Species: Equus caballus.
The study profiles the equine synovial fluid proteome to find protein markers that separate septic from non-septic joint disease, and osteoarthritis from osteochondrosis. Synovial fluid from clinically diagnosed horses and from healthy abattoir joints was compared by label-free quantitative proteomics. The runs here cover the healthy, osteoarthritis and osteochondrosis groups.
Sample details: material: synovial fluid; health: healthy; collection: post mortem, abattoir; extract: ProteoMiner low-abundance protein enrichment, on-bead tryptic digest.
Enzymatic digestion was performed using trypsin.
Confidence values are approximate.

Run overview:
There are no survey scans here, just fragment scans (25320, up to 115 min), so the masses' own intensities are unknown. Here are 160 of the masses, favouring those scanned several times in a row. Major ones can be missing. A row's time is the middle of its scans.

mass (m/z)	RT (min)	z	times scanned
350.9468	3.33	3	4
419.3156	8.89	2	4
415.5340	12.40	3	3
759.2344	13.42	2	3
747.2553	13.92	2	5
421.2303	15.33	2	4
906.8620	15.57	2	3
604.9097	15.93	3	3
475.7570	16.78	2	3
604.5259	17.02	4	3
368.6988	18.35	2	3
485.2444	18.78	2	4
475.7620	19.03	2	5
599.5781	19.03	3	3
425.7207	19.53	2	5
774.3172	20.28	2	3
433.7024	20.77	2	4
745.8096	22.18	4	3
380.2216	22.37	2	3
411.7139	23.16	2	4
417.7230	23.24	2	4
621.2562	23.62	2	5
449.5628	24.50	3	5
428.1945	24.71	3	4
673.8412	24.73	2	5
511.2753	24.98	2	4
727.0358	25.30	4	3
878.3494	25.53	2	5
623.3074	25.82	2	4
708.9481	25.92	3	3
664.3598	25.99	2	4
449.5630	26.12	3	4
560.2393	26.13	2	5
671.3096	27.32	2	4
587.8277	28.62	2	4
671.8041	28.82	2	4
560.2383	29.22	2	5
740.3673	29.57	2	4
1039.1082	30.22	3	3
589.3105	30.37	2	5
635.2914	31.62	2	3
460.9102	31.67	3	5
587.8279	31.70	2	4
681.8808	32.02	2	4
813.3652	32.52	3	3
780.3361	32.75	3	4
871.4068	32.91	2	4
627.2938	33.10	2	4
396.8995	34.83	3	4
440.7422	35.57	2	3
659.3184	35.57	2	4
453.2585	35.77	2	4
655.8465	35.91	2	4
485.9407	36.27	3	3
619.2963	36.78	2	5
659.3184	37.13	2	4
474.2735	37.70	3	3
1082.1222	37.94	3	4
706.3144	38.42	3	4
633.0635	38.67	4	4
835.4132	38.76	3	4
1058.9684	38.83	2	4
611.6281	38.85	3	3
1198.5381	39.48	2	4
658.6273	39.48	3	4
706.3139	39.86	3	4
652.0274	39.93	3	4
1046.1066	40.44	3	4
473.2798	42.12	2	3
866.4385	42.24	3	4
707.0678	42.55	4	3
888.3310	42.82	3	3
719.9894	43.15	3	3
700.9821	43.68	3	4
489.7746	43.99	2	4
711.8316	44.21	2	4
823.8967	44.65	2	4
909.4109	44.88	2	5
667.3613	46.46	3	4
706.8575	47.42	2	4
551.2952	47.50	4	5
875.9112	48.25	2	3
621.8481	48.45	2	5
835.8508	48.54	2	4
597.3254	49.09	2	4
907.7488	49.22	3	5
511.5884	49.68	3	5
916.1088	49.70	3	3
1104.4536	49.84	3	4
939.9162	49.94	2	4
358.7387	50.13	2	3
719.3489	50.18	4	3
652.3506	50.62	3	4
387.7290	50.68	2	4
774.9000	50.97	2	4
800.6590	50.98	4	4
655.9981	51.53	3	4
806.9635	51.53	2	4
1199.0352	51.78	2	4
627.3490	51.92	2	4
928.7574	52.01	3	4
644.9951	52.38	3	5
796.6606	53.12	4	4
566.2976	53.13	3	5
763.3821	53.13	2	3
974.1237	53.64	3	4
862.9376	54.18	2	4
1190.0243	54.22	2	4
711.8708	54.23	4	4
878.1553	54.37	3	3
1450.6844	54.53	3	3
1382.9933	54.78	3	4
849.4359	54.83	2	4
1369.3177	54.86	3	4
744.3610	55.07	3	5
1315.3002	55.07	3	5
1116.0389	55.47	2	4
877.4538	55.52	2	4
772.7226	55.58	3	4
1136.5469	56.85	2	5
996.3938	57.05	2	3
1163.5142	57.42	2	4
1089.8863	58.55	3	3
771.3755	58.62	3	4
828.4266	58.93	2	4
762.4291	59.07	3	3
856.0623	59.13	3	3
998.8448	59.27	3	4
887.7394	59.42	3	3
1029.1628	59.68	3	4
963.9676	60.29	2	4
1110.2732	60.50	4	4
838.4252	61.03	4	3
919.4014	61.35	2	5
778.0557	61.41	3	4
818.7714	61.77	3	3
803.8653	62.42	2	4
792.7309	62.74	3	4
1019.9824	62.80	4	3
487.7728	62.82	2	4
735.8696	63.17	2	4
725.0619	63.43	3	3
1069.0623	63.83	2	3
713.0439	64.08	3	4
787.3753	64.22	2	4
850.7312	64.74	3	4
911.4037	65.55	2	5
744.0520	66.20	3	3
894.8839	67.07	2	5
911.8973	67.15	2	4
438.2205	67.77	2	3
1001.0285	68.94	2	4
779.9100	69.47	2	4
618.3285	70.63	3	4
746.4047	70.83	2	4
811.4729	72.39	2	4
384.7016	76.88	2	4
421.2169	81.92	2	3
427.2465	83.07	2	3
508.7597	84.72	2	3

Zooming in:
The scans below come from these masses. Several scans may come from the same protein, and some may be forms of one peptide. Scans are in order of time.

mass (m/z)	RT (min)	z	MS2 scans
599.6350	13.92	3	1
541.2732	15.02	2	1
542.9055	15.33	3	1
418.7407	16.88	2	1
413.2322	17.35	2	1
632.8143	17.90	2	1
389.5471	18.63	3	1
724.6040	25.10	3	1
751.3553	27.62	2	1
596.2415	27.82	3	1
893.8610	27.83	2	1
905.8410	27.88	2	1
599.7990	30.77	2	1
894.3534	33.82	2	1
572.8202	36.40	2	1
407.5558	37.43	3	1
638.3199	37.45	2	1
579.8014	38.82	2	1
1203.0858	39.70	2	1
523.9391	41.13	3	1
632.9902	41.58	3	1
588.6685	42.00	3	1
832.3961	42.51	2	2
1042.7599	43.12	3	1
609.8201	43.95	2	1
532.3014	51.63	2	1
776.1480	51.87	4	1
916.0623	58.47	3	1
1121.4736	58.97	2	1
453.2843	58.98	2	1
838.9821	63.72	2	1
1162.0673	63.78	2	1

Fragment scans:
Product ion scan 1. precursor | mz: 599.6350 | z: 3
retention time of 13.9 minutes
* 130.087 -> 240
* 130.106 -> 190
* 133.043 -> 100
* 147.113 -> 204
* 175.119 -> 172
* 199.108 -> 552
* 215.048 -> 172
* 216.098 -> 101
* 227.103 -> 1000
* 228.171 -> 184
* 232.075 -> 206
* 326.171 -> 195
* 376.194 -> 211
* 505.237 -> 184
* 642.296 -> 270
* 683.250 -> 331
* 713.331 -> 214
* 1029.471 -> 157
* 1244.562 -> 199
First choice: VKPEVSQSTQAHESNR - 0.99
Source protein: Coronin (CORO7, F7ALQ9)
Fragment assignments: 642.296 [y5]; 713.331 [y6]; 376.194 [y3]; 1244.562 [y11]; 326.171 [int PEV]; 505.237 [y4]; 228.171 [b2]; 175.119 [y1]; 1029.471 [y9]

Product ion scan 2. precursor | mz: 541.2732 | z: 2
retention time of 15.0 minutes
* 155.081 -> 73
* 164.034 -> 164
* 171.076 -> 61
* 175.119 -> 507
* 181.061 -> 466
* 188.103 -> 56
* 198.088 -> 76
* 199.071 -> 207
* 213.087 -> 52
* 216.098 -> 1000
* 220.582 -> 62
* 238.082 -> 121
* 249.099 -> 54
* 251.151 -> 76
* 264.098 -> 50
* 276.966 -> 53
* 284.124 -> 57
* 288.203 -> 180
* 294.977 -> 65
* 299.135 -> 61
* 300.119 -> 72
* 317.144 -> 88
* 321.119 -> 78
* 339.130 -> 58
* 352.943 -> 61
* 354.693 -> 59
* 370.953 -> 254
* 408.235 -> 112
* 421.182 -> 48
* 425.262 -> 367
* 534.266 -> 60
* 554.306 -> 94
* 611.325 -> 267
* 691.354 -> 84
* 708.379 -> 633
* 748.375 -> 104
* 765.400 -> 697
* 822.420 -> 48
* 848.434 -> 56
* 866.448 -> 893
First choice: SQTGPGEHLR - 0.99
Source protein: Thrombospondin-4 (THBS4, F7E0P3)
Fragment assignments: 216.098 [b2]; 866.448 [y8]; 765.400 [y7]; 708.379 [y6]; 175.119 [y1]; 425.262 [y3]; 611.325 [y5]; 199.071 [b2-NH3]; 288.203 [y2]; 408.235 [y3-NH3]; 748.375 [y7-NH3]; 554.306 [y4]; 317.144 [b3]; 691.354 [y6-NH3]; 251.151 [int HL]; 198.088 [b2-H2O]; 155.081 [int GP]; 300.119 [b3-NH3]; 299.135 [b3-H2O]; 534.266 [int PGEHL]; 354.693 [y6²⁺]; 284.124 [int PGE]; 848.434 [y8-H2O]; 188.103 [a2]; 421.182 [int PGEH]

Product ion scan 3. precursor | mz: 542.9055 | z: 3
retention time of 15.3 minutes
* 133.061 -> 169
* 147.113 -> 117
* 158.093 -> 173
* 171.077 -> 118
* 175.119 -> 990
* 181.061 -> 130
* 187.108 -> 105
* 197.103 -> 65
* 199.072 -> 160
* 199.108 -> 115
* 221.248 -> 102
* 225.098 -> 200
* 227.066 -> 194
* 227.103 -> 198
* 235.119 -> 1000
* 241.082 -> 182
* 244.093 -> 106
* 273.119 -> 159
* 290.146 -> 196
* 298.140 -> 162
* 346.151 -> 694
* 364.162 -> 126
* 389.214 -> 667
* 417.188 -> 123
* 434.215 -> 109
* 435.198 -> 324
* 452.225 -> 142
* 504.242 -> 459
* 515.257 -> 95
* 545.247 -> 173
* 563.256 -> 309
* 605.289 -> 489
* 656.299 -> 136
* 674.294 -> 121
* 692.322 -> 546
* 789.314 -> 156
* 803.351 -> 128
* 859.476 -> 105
First choice: HPEAQEDQSTDVDR - 0.99
Source protein: Sushi, nidogen and EGF-like domain-containing protein 1 (SNED1, F6RXB8)
Fragment assignments: 235.119 [b2]; 175.119 [y1]; 346.151 [b3-H2O]; 389.214 [y3]; 692.322 [y6]; 605.289 [y5]; 504.242 [y4]; 435.198 [b4]; 563.256 [b5]; 227.103 [int PE]; 290.146 [y2]; 545.247 [b5-H2O]; 158.093 [y1-NH3]; 298.140 [int PEA]; 273.119 [y2-NH3]; 789.314 [b7-H2O]; 803.351 [y7-NH3]; 364.162 [b3]; 417.188 [b4-H2O]; 674.294 [b6-H2O]; 199.108 [int PE-CO]; 244.093 [int DQ]

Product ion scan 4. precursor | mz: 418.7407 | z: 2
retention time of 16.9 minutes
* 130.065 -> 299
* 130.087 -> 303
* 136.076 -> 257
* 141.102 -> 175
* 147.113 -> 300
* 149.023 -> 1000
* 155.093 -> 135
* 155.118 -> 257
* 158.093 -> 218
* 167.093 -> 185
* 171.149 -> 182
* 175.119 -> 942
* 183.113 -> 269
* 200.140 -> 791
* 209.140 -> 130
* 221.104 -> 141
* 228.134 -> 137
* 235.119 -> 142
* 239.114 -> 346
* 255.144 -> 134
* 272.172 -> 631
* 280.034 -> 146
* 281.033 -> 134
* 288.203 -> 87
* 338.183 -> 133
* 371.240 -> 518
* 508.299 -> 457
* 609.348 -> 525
First choice: NLTHVPR - 0.99
Source protein: Trans-1,2-dihydrobenzene-1,2-diol dehydrogenase (DHDH, A0A5F5PQ51)
Fragment assignments: 175.119 [y1]; 200.140 [a2]; 272.172 [y2]; 609.348 [y5]; 371.240 [y3]; 508.299 [y4]; 239.114 [int TH]; 158.093 [y1-NH3]; 221.104 [int TH-H2O]; 228.134 [b2]; 255.144 [y2-NH3]; 338.183 [int THV]

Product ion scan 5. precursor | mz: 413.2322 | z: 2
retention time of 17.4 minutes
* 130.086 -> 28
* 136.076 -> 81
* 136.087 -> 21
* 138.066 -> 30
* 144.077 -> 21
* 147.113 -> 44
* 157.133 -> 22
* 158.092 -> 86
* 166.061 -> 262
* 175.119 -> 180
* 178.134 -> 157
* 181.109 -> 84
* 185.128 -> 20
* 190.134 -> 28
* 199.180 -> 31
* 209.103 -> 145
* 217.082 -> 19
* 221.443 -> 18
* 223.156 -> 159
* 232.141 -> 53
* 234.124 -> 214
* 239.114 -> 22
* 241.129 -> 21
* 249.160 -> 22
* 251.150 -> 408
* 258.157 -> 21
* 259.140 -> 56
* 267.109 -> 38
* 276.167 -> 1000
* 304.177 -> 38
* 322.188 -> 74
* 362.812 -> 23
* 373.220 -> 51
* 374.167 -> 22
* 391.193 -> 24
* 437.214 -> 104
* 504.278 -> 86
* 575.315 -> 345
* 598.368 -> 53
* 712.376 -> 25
First choice: LHALDTR - 0.99
Source protein: C-type lectin domain family 11 member A (CLEC11A, A0A9L0TE40)
Fragment assignments: 276.167 [y2]; 251.150 [b2]; 575.315 [y5]; 175.119 [y1]; 223.156 [a2]; 209.103 [int HA]; 437.214 [int HALD]; 504.278 [y4]; 158.092 [y1-NH3]; 181.109 [int HA-CO]; 322.188 [b3]; 259.140 [y2-NH3]; 304.177 [b3-H2O]; 712.376 [y6]; 391.193 [y3]; 157.133 [int AL-CO]; 374.167 [y3-NH3]; 258.157 [y2-H2O]; 185.128 [int AL]; 217.082 [int DT]

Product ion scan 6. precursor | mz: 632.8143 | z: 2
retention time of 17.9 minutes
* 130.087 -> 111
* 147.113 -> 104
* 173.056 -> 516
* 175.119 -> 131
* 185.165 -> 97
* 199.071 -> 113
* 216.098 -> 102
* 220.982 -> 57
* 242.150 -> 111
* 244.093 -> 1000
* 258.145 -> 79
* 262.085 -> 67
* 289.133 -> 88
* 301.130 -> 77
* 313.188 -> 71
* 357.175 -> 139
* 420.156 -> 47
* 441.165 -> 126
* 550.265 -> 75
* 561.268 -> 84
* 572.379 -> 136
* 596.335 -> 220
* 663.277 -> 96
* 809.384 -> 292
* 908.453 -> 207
First choice: DGALVGTTC[Carbamidomethyl]KDK - 0.99
Source protein: Coronin (CORO7, F7ALQ9)
Fragment assignments: 244.093 [b3]; 173.056 [b2]; 809.384 [y7]; 908.453 [y8]; 357.175 [b4]; 130.087 [y1-NH3]; 242.150 [int GAL]; 147.113 [y1]; 216.098 [a3]; 289.133 [int C[Carbamidomethyl]K]; 258.145 [int VGT]; 550.265 [y4]; 262.085 [int TC[Carbamidomethyl]]; 420.156 [int GTTC[Carbamidomethyl]]

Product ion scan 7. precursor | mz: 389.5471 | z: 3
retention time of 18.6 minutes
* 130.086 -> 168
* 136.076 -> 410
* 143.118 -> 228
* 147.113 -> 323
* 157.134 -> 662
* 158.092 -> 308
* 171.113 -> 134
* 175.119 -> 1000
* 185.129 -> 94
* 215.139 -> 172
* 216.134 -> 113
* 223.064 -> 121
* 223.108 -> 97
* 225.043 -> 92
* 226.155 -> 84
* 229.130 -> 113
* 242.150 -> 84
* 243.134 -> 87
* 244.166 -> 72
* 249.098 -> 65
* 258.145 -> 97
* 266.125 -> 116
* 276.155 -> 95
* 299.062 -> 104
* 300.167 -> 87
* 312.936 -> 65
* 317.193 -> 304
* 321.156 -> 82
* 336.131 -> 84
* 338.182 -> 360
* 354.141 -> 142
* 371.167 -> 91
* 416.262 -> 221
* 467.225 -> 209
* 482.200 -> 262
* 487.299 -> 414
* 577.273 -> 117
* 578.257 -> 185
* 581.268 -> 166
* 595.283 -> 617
First choice: SEHQVVAVAAR - 0.99
Source protein: Trans-1,2-dihydrobenzene-1,2-diol dehydrogenase (DHDH, A0A5F5PQ51)
Fragment assignments: 175.119 [y1]; 487.299 [y5]; 158.092 [y1-NH3]; 317.193 [y3]; 482.200 [b4]; 416.262 [y4]; 581.268 [b5]; 354.141 [b3]; 229.130 [y2-NH3]; 300.167 [y3-NH3]; 336.131 [b3-H2O]; 242.150 [int AVA]

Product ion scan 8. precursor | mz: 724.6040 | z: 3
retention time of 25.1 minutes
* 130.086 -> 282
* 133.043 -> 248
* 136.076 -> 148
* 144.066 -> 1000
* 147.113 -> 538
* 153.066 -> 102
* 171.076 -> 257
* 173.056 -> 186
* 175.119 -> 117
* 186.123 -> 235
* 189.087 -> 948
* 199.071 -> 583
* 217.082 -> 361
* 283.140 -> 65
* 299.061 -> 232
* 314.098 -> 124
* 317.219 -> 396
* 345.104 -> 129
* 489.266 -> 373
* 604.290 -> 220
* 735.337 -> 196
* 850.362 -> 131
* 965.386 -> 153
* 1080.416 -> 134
First choice: DTDGDGKGDAC[Carbamidomethyl]DDDMDGDGIK - 0.90
Source protein: Thrombospondin-4 (THBS4, F7E0P3)
Fragment assignments: 189.087 [a2]; 199.071 [b2-H2O]; 147.113 [y1]; 317.219 [y3]; 489.266 [y5]; 217.082 [b2]; 130.086 [y1-NH3]; 133.043 [imm. C(cam)]; 186.123 [int GK]; 604.290 [y6]; 735.337 [y7]; 173.056 [int DG]; 965.386 [y9]; 1080.416 [y10]; 850.362 [y8]; 345.104 [int DGDG]; 314.098 [b3-H2O]

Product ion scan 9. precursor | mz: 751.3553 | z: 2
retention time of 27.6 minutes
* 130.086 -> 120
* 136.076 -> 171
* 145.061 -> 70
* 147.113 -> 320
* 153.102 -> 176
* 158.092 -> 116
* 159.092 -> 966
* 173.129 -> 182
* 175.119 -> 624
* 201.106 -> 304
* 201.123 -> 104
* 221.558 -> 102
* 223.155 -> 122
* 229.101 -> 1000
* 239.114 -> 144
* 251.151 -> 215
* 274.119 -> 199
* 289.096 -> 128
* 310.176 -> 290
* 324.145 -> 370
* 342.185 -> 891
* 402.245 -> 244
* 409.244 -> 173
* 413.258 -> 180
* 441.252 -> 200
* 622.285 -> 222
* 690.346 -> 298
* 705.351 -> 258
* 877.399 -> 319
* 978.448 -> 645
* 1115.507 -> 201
First choice: SLWHTGDTSDQVR - 0.99
Source protein: Thrombospondin-4 (THBS4, F7E0P3)
Fragment assignments: 159.092 [imm. W]; 978.448 [y9]; 175.119 [y1]; 877.399 [y8]; 705.351 [y6]; 402.245 [y3]; 1115.507 [y10]; 173.129 [a2]; 158.092 [y1-NH3]; 201.123 [b2]

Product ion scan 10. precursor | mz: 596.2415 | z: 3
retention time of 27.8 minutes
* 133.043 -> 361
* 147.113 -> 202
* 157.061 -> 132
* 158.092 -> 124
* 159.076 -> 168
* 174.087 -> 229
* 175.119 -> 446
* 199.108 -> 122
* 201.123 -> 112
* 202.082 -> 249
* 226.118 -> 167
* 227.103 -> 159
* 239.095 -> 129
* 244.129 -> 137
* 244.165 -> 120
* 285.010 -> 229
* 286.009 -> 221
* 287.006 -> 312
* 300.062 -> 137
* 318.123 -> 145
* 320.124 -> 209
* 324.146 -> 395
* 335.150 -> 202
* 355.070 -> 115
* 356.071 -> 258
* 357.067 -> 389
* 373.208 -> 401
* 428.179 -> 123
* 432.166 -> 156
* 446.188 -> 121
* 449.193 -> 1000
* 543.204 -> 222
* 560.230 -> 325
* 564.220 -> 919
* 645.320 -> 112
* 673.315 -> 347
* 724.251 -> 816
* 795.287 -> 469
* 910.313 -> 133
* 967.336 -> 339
First choice: NSDKDIFGDAC[Carbamidomethyl]DNC[Carbamidomethyl]R - 0.99
Source protein: Thrombospondin-4 (THBS4, F7E0P3)
Fragment assignments: 449.193 [y3]; 564.220 [y4]; 724.251 [y5]; 795.287 [y6]; 175.119 [y1]; 133.043 [imm. C(cam)]; 673.315 [b6]; 967.336 [y8]; 560.230 [b5]; 202.082 [b2]; 174.087 [a2]; 543.204 [b5-NH3]; 320.124 [int FGD]; 335.150 [y2]; 432.166 [y3-NH3]; 318.123 [y2-NH3]; 244.129 [int DK]; 910.313 [y7]; 158.092 [y1-NH3]; 428.179 [b4-NH3]; 446.188 [int SDKD]; 645.320 [a6]

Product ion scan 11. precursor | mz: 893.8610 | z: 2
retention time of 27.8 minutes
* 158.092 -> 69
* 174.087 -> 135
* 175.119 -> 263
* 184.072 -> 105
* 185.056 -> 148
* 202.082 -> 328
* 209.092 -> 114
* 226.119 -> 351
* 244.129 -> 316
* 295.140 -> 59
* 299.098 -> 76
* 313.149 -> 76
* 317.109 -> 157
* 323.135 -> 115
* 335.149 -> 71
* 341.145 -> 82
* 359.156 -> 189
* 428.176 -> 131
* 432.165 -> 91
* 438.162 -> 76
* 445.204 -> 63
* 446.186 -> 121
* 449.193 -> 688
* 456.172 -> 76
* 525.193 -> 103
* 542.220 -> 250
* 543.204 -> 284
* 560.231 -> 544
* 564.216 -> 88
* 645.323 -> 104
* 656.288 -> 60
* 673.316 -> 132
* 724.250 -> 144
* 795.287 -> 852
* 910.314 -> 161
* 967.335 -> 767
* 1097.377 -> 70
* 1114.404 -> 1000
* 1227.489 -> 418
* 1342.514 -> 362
Same neutral mass as scan 10, at another charge and at about the same time. Shared peaks include scan 10's y1, y2, y3, y4, y5, y6, y7 and y8.
First choice: NSDKDIFGDAC[Carbamidomethyl]DNC[Carbamidomethyl]R - 0.99
Source protein: Thrombospondin-4 (THBS4, F7E0P3)
Fragment assignments: 1114.404 [y9]; 795.287 [y6]; 967.335 [y8]; 449.193 [y3]; 560.231 [b5]; 1227.489 [y10]; 1342.514 [y11]; 202.082 [b2]; 244.129 [int DK]; 543.204 [b5-NH3]; 175.119 [y1]; 542.220 [b5-H2O]; 359.156 [int DKD]; 910.314 [y7]; 317.109 [b3]; 185.056 [b2-NH3]; 724.250 [y5]; 174.087 [a2]; 673.316 [b6]; 428.176 [b4-NH3]; 446.186 [int SDKD]; 184.072 [b2-H2O]; 645.323 [a6]; 432.165 [y3-NH3]; 564.216 [y4]; 299.098 [b3-H2O]; 335.149 [y2]; 1097.377 [y9-NH3]; 158.092 [y1-NH3]; 445.204 [b4]; 656.288 [b6-NH3]

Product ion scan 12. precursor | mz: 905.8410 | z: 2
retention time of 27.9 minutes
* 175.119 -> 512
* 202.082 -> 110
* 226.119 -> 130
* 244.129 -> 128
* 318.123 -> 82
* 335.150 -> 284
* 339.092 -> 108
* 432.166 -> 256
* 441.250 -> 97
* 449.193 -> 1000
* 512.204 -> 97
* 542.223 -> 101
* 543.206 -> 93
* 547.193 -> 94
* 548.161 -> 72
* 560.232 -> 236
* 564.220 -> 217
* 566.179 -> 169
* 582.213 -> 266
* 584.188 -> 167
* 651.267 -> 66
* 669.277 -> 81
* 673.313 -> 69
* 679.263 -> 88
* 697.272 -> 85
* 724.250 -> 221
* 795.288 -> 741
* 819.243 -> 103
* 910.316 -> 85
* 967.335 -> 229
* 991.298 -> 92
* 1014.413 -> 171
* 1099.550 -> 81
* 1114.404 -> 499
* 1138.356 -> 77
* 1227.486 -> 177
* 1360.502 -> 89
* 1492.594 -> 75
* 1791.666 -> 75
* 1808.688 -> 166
Relative to scan 11, the neutral mass is about 23.96 Da heavier. Shared peaks include that scan's y3, y4, y5, y6, y7, y8, y9 and y10. Shifted by that mass: that scan's b5 to 584.188, b6 to 697.272.
First choice: NSDKDIFGDAC[Carbamidomethyl]DNC[Carbamidomethyl]R with an aluminium ion in place of three protons (+23.958 Da); the site is not settled - 0.90
Source protein: Thrombospondin-4 (THBS4, F7E0P3)
Fragment assignments: 449.193 [y3]; 795.288 [y6]; 175.119 [y1]; 1114.404 [y9]; 335.150 [y2]; 432.166 [y3-NH3]; 967.335 [y8]; 724.250 [y5]; 564.220 [y4]; 1227.486 [y10]; 566.179 [b5-H2O]; 584.188 [b5]; 244.129 [int KD]; 202.082 [b2]; 547.193 [y4-NH3]; 679.263 [b6-H2O]; 910.316 [y7]; 697.272 [b6]; 318.123 [y2-NH3]; 669.277 [a6]

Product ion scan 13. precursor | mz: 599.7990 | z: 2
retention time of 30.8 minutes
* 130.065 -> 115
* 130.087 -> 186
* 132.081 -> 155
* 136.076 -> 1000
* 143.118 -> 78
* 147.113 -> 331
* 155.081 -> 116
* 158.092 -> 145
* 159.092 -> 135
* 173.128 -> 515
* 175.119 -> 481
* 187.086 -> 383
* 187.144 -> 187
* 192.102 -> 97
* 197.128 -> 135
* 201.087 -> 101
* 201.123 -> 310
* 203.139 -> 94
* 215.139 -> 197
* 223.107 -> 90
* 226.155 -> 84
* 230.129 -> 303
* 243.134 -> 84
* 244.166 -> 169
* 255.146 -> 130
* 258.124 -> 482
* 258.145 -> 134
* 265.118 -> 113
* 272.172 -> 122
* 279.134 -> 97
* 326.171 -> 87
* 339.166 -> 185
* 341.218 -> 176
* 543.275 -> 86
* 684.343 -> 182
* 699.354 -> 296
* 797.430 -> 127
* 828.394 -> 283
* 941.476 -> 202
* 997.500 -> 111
First choice: AWLEGANGQPR - 0.65
Source protein: Coronin (CORO7, F7ALQ9), if the peptide is right
Fragment assignments: 258.124 [b2]; 175.119 [y1]; 230.129 [a2]; 699.354 [y7]; 828.394 [y8]; 941.476 [y9]; 158.092 [y1-NH3]; 159.092 [imm. W]; 255.146 [y2-NH3]; 272.172 [y2]

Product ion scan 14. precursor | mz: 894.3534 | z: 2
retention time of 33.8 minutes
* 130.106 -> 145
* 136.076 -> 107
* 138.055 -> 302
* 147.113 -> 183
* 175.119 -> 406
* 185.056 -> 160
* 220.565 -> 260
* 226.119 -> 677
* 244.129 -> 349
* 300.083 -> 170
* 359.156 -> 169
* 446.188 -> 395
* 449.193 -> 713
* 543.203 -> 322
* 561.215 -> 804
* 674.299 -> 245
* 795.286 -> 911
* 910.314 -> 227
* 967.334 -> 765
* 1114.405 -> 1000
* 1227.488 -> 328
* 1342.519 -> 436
Compared with scan 11, the neutral mass is about 0.98 Da heavier. Shared peaks include that scan's y1, y3, y6, y7, y8, y9, y10 and y11. Shifted by that mass: that scan's b4 to 446.188, b5 to 561.215, b6 to 674.299.
First choice: N[Deamidated]SDKDIFGDAC[Carbamidomethyl]DNC[Carbamidomethyl]R - 0.98
Source protein: Thrombospondin-4 (THBS4, F7E0P3)
Fragment assignments: 1114.405 [y9]; 795.286 [y6]; 561.215 [b5]; 967.334 [y8]; 449.193 [y3]; 1342.519 [y11]; 175.119 [y1]; 446.188 [b4]; 244.129 [int DK]; 1227.488 [y10]; 543.203 [b5-H2O]; 674.299 [b6]; 910.314 [y7]; 300.083 [b3-H2O]; 359.156 [int DKD]; 185.056 [b2-H2O]

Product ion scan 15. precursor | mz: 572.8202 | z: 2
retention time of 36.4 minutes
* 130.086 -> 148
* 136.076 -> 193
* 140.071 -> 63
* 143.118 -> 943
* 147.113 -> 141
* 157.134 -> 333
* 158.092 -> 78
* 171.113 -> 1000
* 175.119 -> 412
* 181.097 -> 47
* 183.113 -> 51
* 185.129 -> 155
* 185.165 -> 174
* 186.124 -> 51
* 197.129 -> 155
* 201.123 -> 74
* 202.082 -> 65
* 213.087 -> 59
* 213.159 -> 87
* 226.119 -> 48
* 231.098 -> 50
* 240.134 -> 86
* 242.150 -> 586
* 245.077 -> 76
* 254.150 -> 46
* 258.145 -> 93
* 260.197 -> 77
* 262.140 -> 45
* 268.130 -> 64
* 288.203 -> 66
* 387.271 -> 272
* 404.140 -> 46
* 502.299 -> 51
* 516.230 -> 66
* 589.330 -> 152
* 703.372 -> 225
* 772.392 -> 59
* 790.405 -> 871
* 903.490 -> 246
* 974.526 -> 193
First choice: GLALSNSDVIR - 0.99
Source protein: Ubiquitin carboxyl-terminal hydrolase (UCHL5, A0A9L0SMI1)
Fragment assignments: 171.113 [b2]; 143.118 [a2]; 790.405 [y7]; 242.150 [b3]; 175.119 [y1]; 157.134 [int LA-CO]; 387.271 [y3]; 903.490 [y8]; 703.372 [y6]; 974.526 [y9]; 185.165 [int VI-CO]; 185.129 [int LA]; 589.330 [y5]; 213.159 [int VI]; 158.092 [y1-NH3]; 201.123 [int LS]; 288.203 [y2]; 202.082 [int SN]; 772.392 [y7-H2O]; 183.113 [int LS-H2O]; 502.299 [y4]; 404.140 [int SNSD]

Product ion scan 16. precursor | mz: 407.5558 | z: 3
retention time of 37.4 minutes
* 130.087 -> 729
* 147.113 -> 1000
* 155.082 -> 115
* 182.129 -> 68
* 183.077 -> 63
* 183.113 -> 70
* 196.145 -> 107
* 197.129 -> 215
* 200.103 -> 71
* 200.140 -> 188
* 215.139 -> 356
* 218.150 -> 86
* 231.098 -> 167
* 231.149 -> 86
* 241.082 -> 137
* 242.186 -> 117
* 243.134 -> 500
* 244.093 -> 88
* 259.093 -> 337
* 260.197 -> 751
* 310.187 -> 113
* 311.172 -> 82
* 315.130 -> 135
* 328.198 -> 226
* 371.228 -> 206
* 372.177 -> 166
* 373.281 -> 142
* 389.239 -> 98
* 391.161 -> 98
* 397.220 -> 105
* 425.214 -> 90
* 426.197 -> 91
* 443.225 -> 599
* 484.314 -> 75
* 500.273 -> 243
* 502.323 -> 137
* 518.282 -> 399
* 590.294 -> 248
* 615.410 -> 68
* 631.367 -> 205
First choice: KAQDFLEELK - 0.99
Source protein: Thrombospondin-4 (THBS4, F7E0P3)
Fragment assignments: 147.113 [y1]; 260.197 [y2]; 130.087 [y1-NH3]; 443.225 [b4]; 243.134 [int LE]; 518.282 [y4]; 215.139 [int LE-CO]; 259.093 [int EE]; 590.294 [b5]; 500.273 [y4-H2O]; 328.198 [b3]; 371.228 [y3-H2O]; 631.367 [y5]; 200.140 [b2]; 231.098 [int EE-CO]; 372.177 [int LEE]; 241.082 [int EE-H2O]; 315.130 [int AQD]; 242.186 [y2-H2O]; 310.187 [b3-H2O]; 389.239 [y3]; 391.161 [int QDF]; 426.197 [b4-NH3]; 425.214 [b4-H2O]; 244.093 [int QD]; 311.172 [b3-NH3]; 200.103 [int AQ]; 183.113 [b2-NH3]; 182.129 [b2-H2O]

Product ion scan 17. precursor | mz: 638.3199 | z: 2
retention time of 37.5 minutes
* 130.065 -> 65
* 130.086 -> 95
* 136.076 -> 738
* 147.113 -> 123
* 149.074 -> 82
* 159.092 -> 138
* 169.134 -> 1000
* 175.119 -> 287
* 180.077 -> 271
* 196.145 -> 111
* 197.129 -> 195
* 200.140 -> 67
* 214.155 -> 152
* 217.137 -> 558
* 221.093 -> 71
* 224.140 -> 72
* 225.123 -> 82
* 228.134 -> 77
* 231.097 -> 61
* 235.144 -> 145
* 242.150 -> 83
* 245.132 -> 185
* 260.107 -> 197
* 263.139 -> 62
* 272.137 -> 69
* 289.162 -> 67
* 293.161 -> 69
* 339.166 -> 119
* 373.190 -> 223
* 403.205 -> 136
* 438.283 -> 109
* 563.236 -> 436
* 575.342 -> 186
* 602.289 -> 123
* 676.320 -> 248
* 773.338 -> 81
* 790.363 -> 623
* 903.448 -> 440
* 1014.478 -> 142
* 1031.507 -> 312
First choice: LMQLNLC[Carbamidomethyl]NNR - 0.99
Source protein: Osteomodulin (OMD, F6ZRQ3)
Fragment assignments: 790.363 [y6]; 217.137 [a2]; 903.448 [y7]; 563.236 [y4]; 1031.507 [y8]; 175.119 [y1]; 676.320 [y5]; 373.190 [b3]; 260.107 [int MQ]; 245.132 [b2]; 214.155 [int QL-CO]; 1014.478 [y8-NH3]; 403.205 [y3]; 242.150 [int QL]; 773.338 [y6-NH3]; 228.134 [int LN]; 272.137 [y2-NH3]; 200.140 [int LN-CO]; 289.162 [y2]

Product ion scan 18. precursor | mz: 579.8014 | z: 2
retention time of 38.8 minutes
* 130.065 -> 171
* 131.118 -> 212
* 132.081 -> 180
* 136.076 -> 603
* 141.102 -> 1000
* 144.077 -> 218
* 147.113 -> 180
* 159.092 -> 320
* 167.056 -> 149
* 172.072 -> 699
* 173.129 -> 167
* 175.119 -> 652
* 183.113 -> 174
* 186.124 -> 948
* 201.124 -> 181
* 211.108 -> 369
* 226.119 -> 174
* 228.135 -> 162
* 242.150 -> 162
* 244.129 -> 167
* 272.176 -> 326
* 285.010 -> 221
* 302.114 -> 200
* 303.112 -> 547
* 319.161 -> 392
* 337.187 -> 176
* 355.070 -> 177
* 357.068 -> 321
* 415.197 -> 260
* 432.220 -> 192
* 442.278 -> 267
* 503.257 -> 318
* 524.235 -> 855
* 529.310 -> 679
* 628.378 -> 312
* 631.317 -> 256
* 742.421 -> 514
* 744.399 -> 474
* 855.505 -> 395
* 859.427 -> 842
First choice: IWDLQAGAER - 0.99
Source protein: Coronin (CORO7, F7ALQ9)
Fragment assignments: 859.427 [y8]; 175.119 [y1]; 744.399 [y7]; 272.176 [a2]; 159.092 [imm. W]; 503.257 [y5]; 415.197 [b3]; 631.317 [y6]; 432.220 [y4]

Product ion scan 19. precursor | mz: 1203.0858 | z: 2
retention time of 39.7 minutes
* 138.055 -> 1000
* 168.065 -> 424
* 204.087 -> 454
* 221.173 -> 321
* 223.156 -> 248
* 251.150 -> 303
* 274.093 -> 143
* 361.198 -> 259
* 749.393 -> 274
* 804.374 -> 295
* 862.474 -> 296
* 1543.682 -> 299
First choice: HLQEALGLPAVGGDENPEGTSEGK - 0.60
Source protein: C-type lectin domain family 11 member A (CLEC11A, A0A9L0TE40), if the peptide is right
Fragment assignments: 251.150 [b2]; 1543.682 [y16]; 862.474 [b8]; 804.374 [y8]; 749.393 [b7]; 361.198 [b3-H2O]; 223.156 [a2]

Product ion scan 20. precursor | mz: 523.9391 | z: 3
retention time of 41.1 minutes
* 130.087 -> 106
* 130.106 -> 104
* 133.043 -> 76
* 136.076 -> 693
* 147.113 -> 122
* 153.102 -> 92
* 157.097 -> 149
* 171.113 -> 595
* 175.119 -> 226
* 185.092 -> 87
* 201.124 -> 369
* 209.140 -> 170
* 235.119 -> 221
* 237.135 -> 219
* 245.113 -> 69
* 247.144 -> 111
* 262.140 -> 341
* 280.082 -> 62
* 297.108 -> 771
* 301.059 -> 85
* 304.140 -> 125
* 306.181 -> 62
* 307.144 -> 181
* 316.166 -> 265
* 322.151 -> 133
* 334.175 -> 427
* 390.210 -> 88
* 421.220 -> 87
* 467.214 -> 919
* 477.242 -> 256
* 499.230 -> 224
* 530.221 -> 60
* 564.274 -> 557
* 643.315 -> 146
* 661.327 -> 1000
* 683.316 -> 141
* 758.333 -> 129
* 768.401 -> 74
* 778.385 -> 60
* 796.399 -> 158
First choice: SPHVFDLLPSSSQR - 0.99
Source protein: Thrombospondin-4 (THBS4, F7E0P3)
Fragment assignments: 661.327 [y6]; 564.274 [y5]; 477.242 [y4]; 175.119 [y1]; 499.230 [int HVFD]; 796.399 [b7]; 157.097 [a2]; 643.315 [y6-H2O]; 683.316 [b6]; 322.151 [b3]; 304.140 [b3-H2O]; 390.210 [y3]; 185.092 [b2]; 421.220 [b4]; 768.401 [a7]; 778.385 [b7-H2O]

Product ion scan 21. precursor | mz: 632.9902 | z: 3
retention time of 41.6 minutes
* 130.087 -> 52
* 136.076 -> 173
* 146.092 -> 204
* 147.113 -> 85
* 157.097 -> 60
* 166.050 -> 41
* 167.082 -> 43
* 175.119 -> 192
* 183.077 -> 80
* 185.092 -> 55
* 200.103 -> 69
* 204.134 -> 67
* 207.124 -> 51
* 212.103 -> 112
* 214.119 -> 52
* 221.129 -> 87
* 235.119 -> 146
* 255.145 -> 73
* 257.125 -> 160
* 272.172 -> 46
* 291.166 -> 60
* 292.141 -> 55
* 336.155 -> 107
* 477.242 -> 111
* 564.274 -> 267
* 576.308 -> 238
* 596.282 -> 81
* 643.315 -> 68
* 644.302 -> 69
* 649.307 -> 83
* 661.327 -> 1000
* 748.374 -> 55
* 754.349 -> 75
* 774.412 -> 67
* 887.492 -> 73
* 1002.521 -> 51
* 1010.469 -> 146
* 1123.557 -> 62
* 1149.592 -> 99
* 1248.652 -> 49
Relative to scan 20, the neutral mass is about 327.15 Da heavier. The peaks in common include that scan's y1, y4, y5 and y6. Moved by the same mass: scan 20's b3 to 649.307 (b7 here), b4 to 748.374 (b8 here), b6 to 1010.469 (b10 here), b7 to 1123.557 (b11 here).
First choice: GAQASPHVFDLLPSSSQR - 0.99
Source protein: Thrombospondin-4 (THBS4, F7E0P3)
Fragment assignments: 661.327 [y6]; 564.274 [y5]; 175.119 [y1]; 257.125 [b3]; 1010.469 [b10]; 235.119 [int PH]; 477.242 [y4]; 1149.592 [y10]; 649.307 [b7]; 596.282 [int PHVFD]; 887.492 [y8]; 200.103 [int AQ]; 644.302 [y6-NH3]; 643.315 [y6-H2O]; 774.412 [y7]; 1123.557 [b11]; 157.097 [int SP-CO]; 185.092 [int SP]; 748.374 [b8]; 207.124 [int PH-CO]; 1002.521 [y9]; 1248.652 [y11]; 167.082 [int SP-H2O]

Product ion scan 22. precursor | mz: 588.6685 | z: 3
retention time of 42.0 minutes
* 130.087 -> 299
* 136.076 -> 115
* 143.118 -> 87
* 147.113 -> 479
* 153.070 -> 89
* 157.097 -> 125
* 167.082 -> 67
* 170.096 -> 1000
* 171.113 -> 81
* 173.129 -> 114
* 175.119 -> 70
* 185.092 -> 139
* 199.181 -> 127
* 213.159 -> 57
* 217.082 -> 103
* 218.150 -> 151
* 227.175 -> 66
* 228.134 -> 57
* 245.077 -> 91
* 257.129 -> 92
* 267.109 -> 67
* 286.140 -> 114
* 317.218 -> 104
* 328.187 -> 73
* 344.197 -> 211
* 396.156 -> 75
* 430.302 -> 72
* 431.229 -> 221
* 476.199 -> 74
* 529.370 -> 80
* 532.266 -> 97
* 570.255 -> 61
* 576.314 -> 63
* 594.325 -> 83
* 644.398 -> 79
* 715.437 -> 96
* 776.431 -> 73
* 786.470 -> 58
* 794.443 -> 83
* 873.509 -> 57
First choice: LLEHTISPSAADVLVAK - 0.99
Source protein: ASPSCR1 tether for SLC2A4, UBX domain containing (ASPSCR1, A0A3Q2GTS7)
Fragment assignments: 147.113 [y1]; 130.087 [y1-NH3]; 218.150 [y2]; 199.181 [a2]; 286.140 [int ADV]; 317.218 [y3]; 715.437 [y7]; 594.325 [b5]; 794.443 [b7]; 529.370 [y5]; 644.398 [y6]; 328.187 [int DVL]; 776.431 [b7-H2O]; 430.302 [y4]; 227.175 [b2]; 576.314 [b5-H2O]; 786.470 [y8]; 873.509 [y9]

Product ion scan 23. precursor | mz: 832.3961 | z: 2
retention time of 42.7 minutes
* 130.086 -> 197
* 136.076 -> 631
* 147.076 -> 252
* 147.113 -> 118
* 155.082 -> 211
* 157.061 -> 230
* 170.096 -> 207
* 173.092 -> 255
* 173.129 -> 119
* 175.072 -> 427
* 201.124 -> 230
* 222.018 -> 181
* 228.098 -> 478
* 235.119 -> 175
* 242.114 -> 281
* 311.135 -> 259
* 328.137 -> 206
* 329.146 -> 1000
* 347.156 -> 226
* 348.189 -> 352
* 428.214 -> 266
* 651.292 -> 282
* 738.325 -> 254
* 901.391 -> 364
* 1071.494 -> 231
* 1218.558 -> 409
First choice: SSATVFGLYSSTDNSK - 0.99
Source protein: Thrombospondin-4 (THBS4, F7E0P3)
Fragment assignments: 329.146 [b4-H2O]; 136.076 [imm. Y]; 228.098 [b3-H2O]; 175.072 [b2]; 1218.558 [y11]; 901.391 [y8]; 348.189 [y3]; 651.292 [y6]; 428.214 [b5-H2O]; 173.092 [int AT]; 738.325 [y7]; 147.076 [a2]; 1071.494 [y10]; 157.061 [b2-H2O]; 201.124 [int TV]; 347.156 [b4]; 155.082 [int AT-H2O]; 130.086 [y1-NH3]; 173.129 [int TV-CO]; 147.113 [y1]

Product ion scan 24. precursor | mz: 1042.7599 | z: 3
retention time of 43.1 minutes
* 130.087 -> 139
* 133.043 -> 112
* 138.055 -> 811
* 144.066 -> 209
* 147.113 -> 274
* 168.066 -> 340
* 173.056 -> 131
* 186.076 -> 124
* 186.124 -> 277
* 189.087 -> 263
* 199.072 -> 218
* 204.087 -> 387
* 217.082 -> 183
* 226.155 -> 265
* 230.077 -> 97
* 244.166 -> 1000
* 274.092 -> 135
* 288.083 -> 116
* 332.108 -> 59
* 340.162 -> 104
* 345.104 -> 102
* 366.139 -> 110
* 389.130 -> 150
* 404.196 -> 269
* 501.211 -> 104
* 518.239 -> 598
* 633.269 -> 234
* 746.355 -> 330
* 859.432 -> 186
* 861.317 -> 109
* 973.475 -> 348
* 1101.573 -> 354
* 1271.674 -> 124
Compared with scan 8, the neutral mass is about 954.47 Da heavier. Shared peaks include scan 8's b2 and y1. Moved by the same mass: scan 8's y3 to 1271.674 (y11 here).
First choice: DTDGDGKGDAC[Carbamidomethyl]DDDMDGDGIKNILDNC[Carbamidomethyl]PK - 0.99
Source protein: Thrombospondin-4 (THBS4, F7E0P3)
Fragment assignments: 244.166 [y2]; 518.239 [y4]; 1101.573 [y9]; 973.475 [y8]; 746.355 [y6]; 186.124 [int GK]; 147.113 [y1]; 404.196 [y3]; 226.155 [y2-H2O]; 189.087 [a2]; 633.269 [y5]; 199.072 [b2-H2O]; 859.432 [y7]; 217.082 [b2]; 389.130 [b4]; 130.087 [y1-NH3]; 173.056 [int DG]; 1271.674 [y11]; 288.083 [int DGD]; 133.043 [imm. C(cam)]; 861.317 [b9]; 501.211 [y4-NH3]; 345.104 [int DGDG]; 230.077 [int DN]; 332.108 [b3]

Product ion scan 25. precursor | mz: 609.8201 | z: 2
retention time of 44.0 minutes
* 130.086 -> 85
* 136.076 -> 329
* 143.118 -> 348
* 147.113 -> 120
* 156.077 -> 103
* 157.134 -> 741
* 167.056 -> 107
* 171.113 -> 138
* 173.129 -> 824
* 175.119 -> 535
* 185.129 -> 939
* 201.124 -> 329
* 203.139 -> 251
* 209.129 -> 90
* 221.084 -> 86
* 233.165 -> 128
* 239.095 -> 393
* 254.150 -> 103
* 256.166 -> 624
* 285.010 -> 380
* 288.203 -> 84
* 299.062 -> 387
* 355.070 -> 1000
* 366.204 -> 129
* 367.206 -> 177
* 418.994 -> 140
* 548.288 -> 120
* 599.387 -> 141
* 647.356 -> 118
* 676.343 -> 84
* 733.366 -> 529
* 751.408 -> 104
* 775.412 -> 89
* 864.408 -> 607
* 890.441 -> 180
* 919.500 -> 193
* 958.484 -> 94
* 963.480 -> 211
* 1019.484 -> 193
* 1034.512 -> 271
First choice: ALAVMGC[Carbamidomethyl]EVLR - 0.99
Source protein: Coronin (CORO7, F7ALQ9)
Fragment assignments: 185.129 [b2]; 157.134 [a2]; 256.166 [b3]; 864.408 [y7]; 175.119 [y1]; 733.366 [y6]; 143.118 [int AV-CO]; 1034.512 [y9]; 963.480 [y8]; 171.113 [int AV]; 288.203 [y2]; 676.343 [y5]

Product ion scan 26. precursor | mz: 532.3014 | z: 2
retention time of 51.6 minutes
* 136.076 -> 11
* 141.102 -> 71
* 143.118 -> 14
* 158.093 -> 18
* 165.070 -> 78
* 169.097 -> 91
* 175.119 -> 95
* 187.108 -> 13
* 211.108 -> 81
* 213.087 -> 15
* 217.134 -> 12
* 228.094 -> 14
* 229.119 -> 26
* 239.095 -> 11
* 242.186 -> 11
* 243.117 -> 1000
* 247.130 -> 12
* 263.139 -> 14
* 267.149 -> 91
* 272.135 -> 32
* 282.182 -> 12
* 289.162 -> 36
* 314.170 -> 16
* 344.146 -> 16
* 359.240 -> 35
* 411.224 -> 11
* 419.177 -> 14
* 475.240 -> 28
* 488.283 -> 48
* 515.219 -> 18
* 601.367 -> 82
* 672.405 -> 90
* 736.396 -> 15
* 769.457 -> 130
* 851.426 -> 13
First choice: FFPAIEALR - 0.99
Source protein: Trans-1,2-dihydrobenzene-1,2-diol dehydrogenase (DHDH, A0A5F5PQ51)
Fragment assignments: 769.457 [y7]; 175.119 [y1]; 267.149 [a2]; 672.405 [y6]; 601.367 [y5]; 488.283 [y4]; 359.240 [y3]; 158.093 [y1-NH3]; 314.170 [int AIE]; 282.182 [int PAI]; 411.224 [int PAIE]

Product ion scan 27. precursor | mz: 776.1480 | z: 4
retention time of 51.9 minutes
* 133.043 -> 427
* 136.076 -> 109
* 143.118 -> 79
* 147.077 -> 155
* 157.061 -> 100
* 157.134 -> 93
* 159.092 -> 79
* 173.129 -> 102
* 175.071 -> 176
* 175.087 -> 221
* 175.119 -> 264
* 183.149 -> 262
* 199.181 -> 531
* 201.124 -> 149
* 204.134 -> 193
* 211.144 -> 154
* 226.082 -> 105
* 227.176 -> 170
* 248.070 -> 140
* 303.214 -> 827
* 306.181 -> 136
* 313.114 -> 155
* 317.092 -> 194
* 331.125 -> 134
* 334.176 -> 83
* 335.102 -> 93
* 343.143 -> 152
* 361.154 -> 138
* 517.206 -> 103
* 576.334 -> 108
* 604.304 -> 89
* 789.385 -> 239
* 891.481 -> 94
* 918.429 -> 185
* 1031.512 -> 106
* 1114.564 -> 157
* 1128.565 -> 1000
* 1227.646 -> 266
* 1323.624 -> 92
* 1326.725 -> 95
First choice: SSC[Carbamidomethyl]SLIAFNSDRPGVLGIVPLEGQGEDKR - 0.90
Source protein: Coronin (CORO7, F7ALQ9)
Fragment assignments: 1128.565 [y10]; 303.214 [y2]; 199.181 [int LI-CO]; 133.043 [imm. C(cam)]; 175.119 [y1]; 183.149 [int PL-CO]; 789.385 [y7]; 317.092 [b3-H2O]; 918.429 [y8]; 175.071 [b2]; 227.176 [int LI]; 147.077 [a2]; 211.144 [int PL]; 343.143 [int C[Carbamidomethyl]SL-H2O]; 201.124 [int SL]; 248.070 [int SC[Carbamidomethyl]]; 361.154 [int C[Carbamidomethyl]SL]; 1031.512 [y9]; 517.206 [b5-H2O]; 173.129 [int SL-CO]; 157.061 [b2-H2O]; 335.102 [b3]; 604.304 [y5]

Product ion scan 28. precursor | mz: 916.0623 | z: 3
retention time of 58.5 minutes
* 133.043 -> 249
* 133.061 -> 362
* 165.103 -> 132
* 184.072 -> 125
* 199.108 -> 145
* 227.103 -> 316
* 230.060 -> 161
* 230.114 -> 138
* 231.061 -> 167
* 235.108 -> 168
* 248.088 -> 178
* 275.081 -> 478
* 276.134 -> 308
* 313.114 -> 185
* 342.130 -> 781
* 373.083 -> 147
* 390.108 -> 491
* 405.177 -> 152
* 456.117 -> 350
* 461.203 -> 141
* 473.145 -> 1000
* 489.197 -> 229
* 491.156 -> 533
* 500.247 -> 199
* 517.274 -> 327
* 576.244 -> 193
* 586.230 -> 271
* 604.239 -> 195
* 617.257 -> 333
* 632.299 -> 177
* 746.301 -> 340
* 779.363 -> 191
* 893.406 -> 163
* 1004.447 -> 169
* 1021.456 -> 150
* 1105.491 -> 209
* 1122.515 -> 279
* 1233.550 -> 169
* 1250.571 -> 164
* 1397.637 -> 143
First choice: C[Carbamidomethyl]NDTIPEDFQEFQTQNFDRLDN - 0.99
Source protein: Thrombospondin-4 (THBS4, F7E0P3)
Fragment assignments: 473.145 [b4-H2O]; 342.130 [int PED]; 491.156 [b4]; 390.108 [b3]; 275.081 [b2]; 133.061 [y1]; 746.301 [int PEDFQE]; 617.257 [int PEDFQ]; 517.274 [y4]; 227.103 [int PE]; 276.134 [int FQ]; 1122.515 [y9]; 586.230 [b5-H2O]; 133.043 [a1]; 489.197 [int PEDF]; 1105.491 [y9-NH3]; 500.247 [y4-NH3]; 604.239 [b5]; 576.244 [a5]; 779.363 [y6]; 248.088 [y2]; 632.299 [y5]; 1233.550 [y10-NH3]; 1004.447 [y8-NH3]; 231.061 [y2-NH3]; 1250.571 [y10]; 893.406 [y7]; 405.177 [int FQE]; 1021.456 [y8]; 373.083 [b3-NH3]; 199.108 [int PE-CO]; 1397.637 [y11]; 230.114 [int QT]

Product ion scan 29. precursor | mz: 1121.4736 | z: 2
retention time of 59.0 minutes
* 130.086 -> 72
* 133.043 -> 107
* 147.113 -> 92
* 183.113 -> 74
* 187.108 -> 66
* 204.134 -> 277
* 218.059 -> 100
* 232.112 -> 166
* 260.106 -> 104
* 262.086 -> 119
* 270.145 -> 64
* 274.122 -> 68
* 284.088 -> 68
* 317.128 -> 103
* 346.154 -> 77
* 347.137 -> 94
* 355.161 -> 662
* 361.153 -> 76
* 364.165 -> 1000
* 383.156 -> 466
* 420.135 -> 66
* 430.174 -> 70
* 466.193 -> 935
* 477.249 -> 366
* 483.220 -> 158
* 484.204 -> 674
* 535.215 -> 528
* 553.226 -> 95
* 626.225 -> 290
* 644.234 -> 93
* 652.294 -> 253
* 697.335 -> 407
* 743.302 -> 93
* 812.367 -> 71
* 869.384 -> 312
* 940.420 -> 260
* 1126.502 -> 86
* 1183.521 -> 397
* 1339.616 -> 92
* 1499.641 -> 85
First choice: [Gln->pyro-Glu]-QGDVTC[Carbamidomethyl]VC[Carbamidomethyl]GVGWAGDGYIC[Carbamidomethyl]GK - 0.99
Source protein: Thrombospondin-4 (THBS4, F7E0P3)
Fragment assignments: 364.165 [y3]; 466.193 [b5-H2O]; 484.204 [b5]; 355.161 [a4]; 383.156 [b4]; 697.335 [y6]; 1183.521 [y11]; 477.249 [y4]; 869.384 [y8]; 626.225 [b6-H2O]; 204.134 [y2]; 940.420 [y9]; 232.112 [int C[Carbamidomethyl]V-CO]; 262.086 [int TC[Carbamidomethyl]]; 133.043 [imm. C(cam)]; 260.106 [int C[Carbamidomethyl]V]; 317.128 [int VC[Carbamidomethyl]G]; 218.059 [int C[Carbamidomethyl]G]; 347.137 [y3-NH3]; 644.234 [b6]; 743.302 [b7]; 1339.616 [y13]; 147.113 [y1]; 1126.502 [y10]; 1499.641 [y14]; 346.154 [y3-H2O]; 361.153 [int VTC[Carbamidomethyl]]; 130.086 [y1-NH3]; 812.367 [y7]; 430.174 [int WAGD]; 284.088 [b3]; 274.122 [int IC[Carbamidomethyl]]; 420.135 [int C[Carbamidomethyl]VC[Carbamidomethyl]]; 187.108 [y2-NH3]

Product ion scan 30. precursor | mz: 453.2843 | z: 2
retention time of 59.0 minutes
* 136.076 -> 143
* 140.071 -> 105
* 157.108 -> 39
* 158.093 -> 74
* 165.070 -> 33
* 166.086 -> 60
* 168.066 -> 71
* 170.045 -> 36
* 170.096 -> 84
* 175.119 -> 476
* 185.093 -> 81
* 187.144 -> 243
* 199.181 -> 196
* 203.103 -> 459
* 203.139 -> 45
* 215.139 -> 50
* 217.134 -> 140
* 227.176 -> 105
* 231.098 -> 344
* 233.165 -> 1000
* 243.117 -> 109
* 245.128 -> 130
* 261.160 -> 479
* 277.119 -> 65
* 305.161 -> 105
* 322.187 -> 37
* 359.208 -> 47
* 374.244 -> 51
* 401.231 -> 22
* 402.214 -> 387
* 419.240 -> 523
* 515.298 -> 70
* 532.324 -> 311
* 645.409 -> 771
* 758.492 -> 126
First choice: FLLLPFR - 0.99
Source protein: N-acylglucosamine 2-epimerase (RENBP, F7B0V7)
Fragment assignments: 233.165 [a2]; 645.409 [y5]; 419.240 [y3]; 261.160 [b2]; 175.119 [y1]; 402.214 [y3-NH3]; 532.324 [y4]; 199.181 [int LL-CO]; 217.134 [int PF-CO]; 245.128 [int PF]; 758.492 [y6]; 305.161 [y2-NH3]; 227.176 [int LL]; 158.093 [y1-NH3]; 515.298 [y4-NH3]; 374.244 [b3]; 157.108 [y1-H2O]; 322.187 [y2]; 401.231 [y3-H2O]

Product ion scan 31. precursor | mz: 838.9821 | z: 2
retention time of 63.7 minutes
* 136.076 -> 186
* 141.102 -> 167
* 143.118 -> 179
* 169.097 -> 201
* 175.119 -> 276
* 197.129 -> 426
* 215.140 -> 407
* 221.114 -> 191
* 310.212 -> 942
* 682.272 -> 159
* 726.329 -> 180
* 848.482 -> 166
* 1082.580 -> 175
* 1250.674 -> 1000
First choice: LTIVPASFSSLSSLVR - 0.90
Source protein: Leucine-rich repeat-containing protein 40 (LRRC40, F7CGH2)
Fragment assignments: 1250.674 [y12]; 310.212 [b3-H2O]; 197.129 [b2-H2O]; 215.140 [b2]; 175.119 [y1]; 169.097 [int PA]; 1082.580 [y10]; 141.102 [int PA-CO]; 848.482 [y8]

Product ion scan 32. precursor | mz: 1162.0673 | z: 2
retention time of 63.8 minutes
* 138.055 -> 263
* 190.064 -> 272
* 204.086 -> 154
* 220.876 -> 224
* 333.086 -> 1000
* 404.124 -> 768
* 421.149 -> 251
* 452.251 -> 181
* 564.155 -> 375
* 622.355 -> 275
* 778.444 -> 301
First choice: [Carbamidomethyl]-C[Carbamidomethyl]DAC[Carbamidomethyl]PVGFSGPVLQGVGISFAK - 0.40
Source protein: Thrombospondin-4 (THBS4, F7E0P3), if the peptide is right
Fragment assignments: 333.086 [b2]; 404.124 [b3]; 564.155 [b4]; 778.444 [y8]; 622.355 [y6]; 190.064 [a1]; 452.251 [y4]

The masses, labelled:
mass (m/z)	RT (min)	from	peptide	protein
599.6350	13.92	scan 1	VKPEVSQSTQAHESNR	CORO7
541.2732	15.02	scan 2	SQTGPGEHLR	THBS4
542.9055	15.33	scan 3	HPEAQEDQSTDVDR	SNED1
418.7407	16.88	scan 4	NLTHVPR	DHDH
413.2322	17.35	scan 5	LHALDTR	CLEC11A
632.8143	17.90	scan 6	DGALVGTTC[Carbamidomethyl]KDK	CORO7
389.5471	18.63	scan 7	SEHQVVAVAAR	DHDH
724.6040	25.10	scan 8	DTDGDGKGDAC[Carbamidomethyl]DDDMDGDGIK	THBS4
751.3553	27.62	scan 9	SLWHTGDTSDQVR	THBS4
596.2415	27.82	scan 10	NSDKDIFGDAC[Carbamidomethyl]DNC[Carbamidomethyl]R	THBS4
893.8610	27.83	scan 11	NSDKDIFGDAC[Carbamidomethyl]DNC[Carbamidomethyl]R	THBS4
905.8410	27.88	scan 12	NSDKDIFGDAC[Carbamidomethyl]DNC[Carbamidomethyl]R and an aluminium ion in place of three protons (+23.958 Da), position not fixed by the fragments	THBS4
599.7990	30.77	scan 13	AWLEGANGQPR (uncertain)	CORO7, if the peptide is right
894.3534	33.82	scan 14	N[Deamidated]SDKDIFGDAC[Carbamidomethyl]DNC[Carbamidomethyl]R	THBS4
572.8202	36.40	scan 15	GLALSNSDVIR	UCHL5
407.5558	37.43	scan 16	KAQDFLEELK	THBS4
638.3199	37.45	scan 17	LMQLNLC[Carbamidomethyl]NNR	OMD
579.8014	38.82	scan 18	IWDLQAGAER	CORO7
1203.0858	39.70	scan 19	HLQEALGLPAVGGDENPEGTSEGK (uncertain)	CLEC11A, if the peptide is right
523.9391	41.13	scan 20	SPHVFDLLPSSSQR	THBS4
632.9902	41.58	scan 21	GAQASPHVFDLLPSSSQR	THBS4
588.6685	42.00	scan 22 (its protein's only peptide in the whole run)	LLEHTISPSAADVLVAK	ASPSCR1 (rests on one peptide)
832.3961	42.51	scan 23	SSATVFGLYSSTDNSK	THBS4
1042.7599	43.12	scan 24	DTDGDGKGDAC[Carbamidomethyl]DDDMDGDGIKNILDNC[Carbamidomethyl]PK	THBS4
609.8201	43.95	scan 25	ALAVMGC[Carbamidomethyl]EVLR	CORO7
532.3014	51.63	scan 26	FFPAIEALR	DHDH
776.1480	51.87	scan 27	SSC[Carbamidomethyl]SLIAFNSDRPGVLGIVPLEGQGEDKR	CORO7
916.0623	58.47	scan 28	C[Carbamidomethyl]NDTIPEDFQEFQTQNFDRLDN	THBS4
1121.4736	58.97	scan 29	[Gln->pyro-Glu]-QGDVTC[Carbamidomethyl]VC[Carbamidomethyl]GVGWAGDGYIC[Carbamidomethyl]GK	THBS4
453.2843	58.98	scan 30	FLLLPFR	RENBP
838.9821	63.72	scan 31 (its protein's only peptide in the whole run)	LTIVPASFSSLSSLVR	LRRC40 (rests on one peptide)
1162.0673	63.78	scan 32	[Carbamidomethyl]-C[Carbamidomethyl]DAC[Carbamidomethyl]PVGFSGPVLQGVGISFAK (only a guess)	THBS4, if the peptide is right

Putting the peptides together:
- Scans 1, 6, 18, 25 and 27: 5 peptides of Coronin (CORO7, F7ALQ9). These scans cover residues 40-68, 179-190, 199-214, 319-329 and 619-628 of its 1008 residues. Scan 13 may belong here too.
- Scans 2, 8, 9, 10, 11, 12, 14, 16, 20, 21, 23, 24, 28 and 29: 11 peptides of Thrombospondin-4 (THBS4, F7E0P3). These scans cover residues 23-40, 70-85, 178-187, 443-463, 533-547, 556-584, 841-850, 852-864 and 940-961 of its 961 residues. Scan 32 may belong here too.
- Scans 4, 7 and 26: 3 peptides of Trans-1,2-dihydrobenzene-1,2-diol dehydrogenase (DHDH, A0A5F5PQ51). These scans cover residues 27-37, 128-136 and 157-163 of its 242 residues.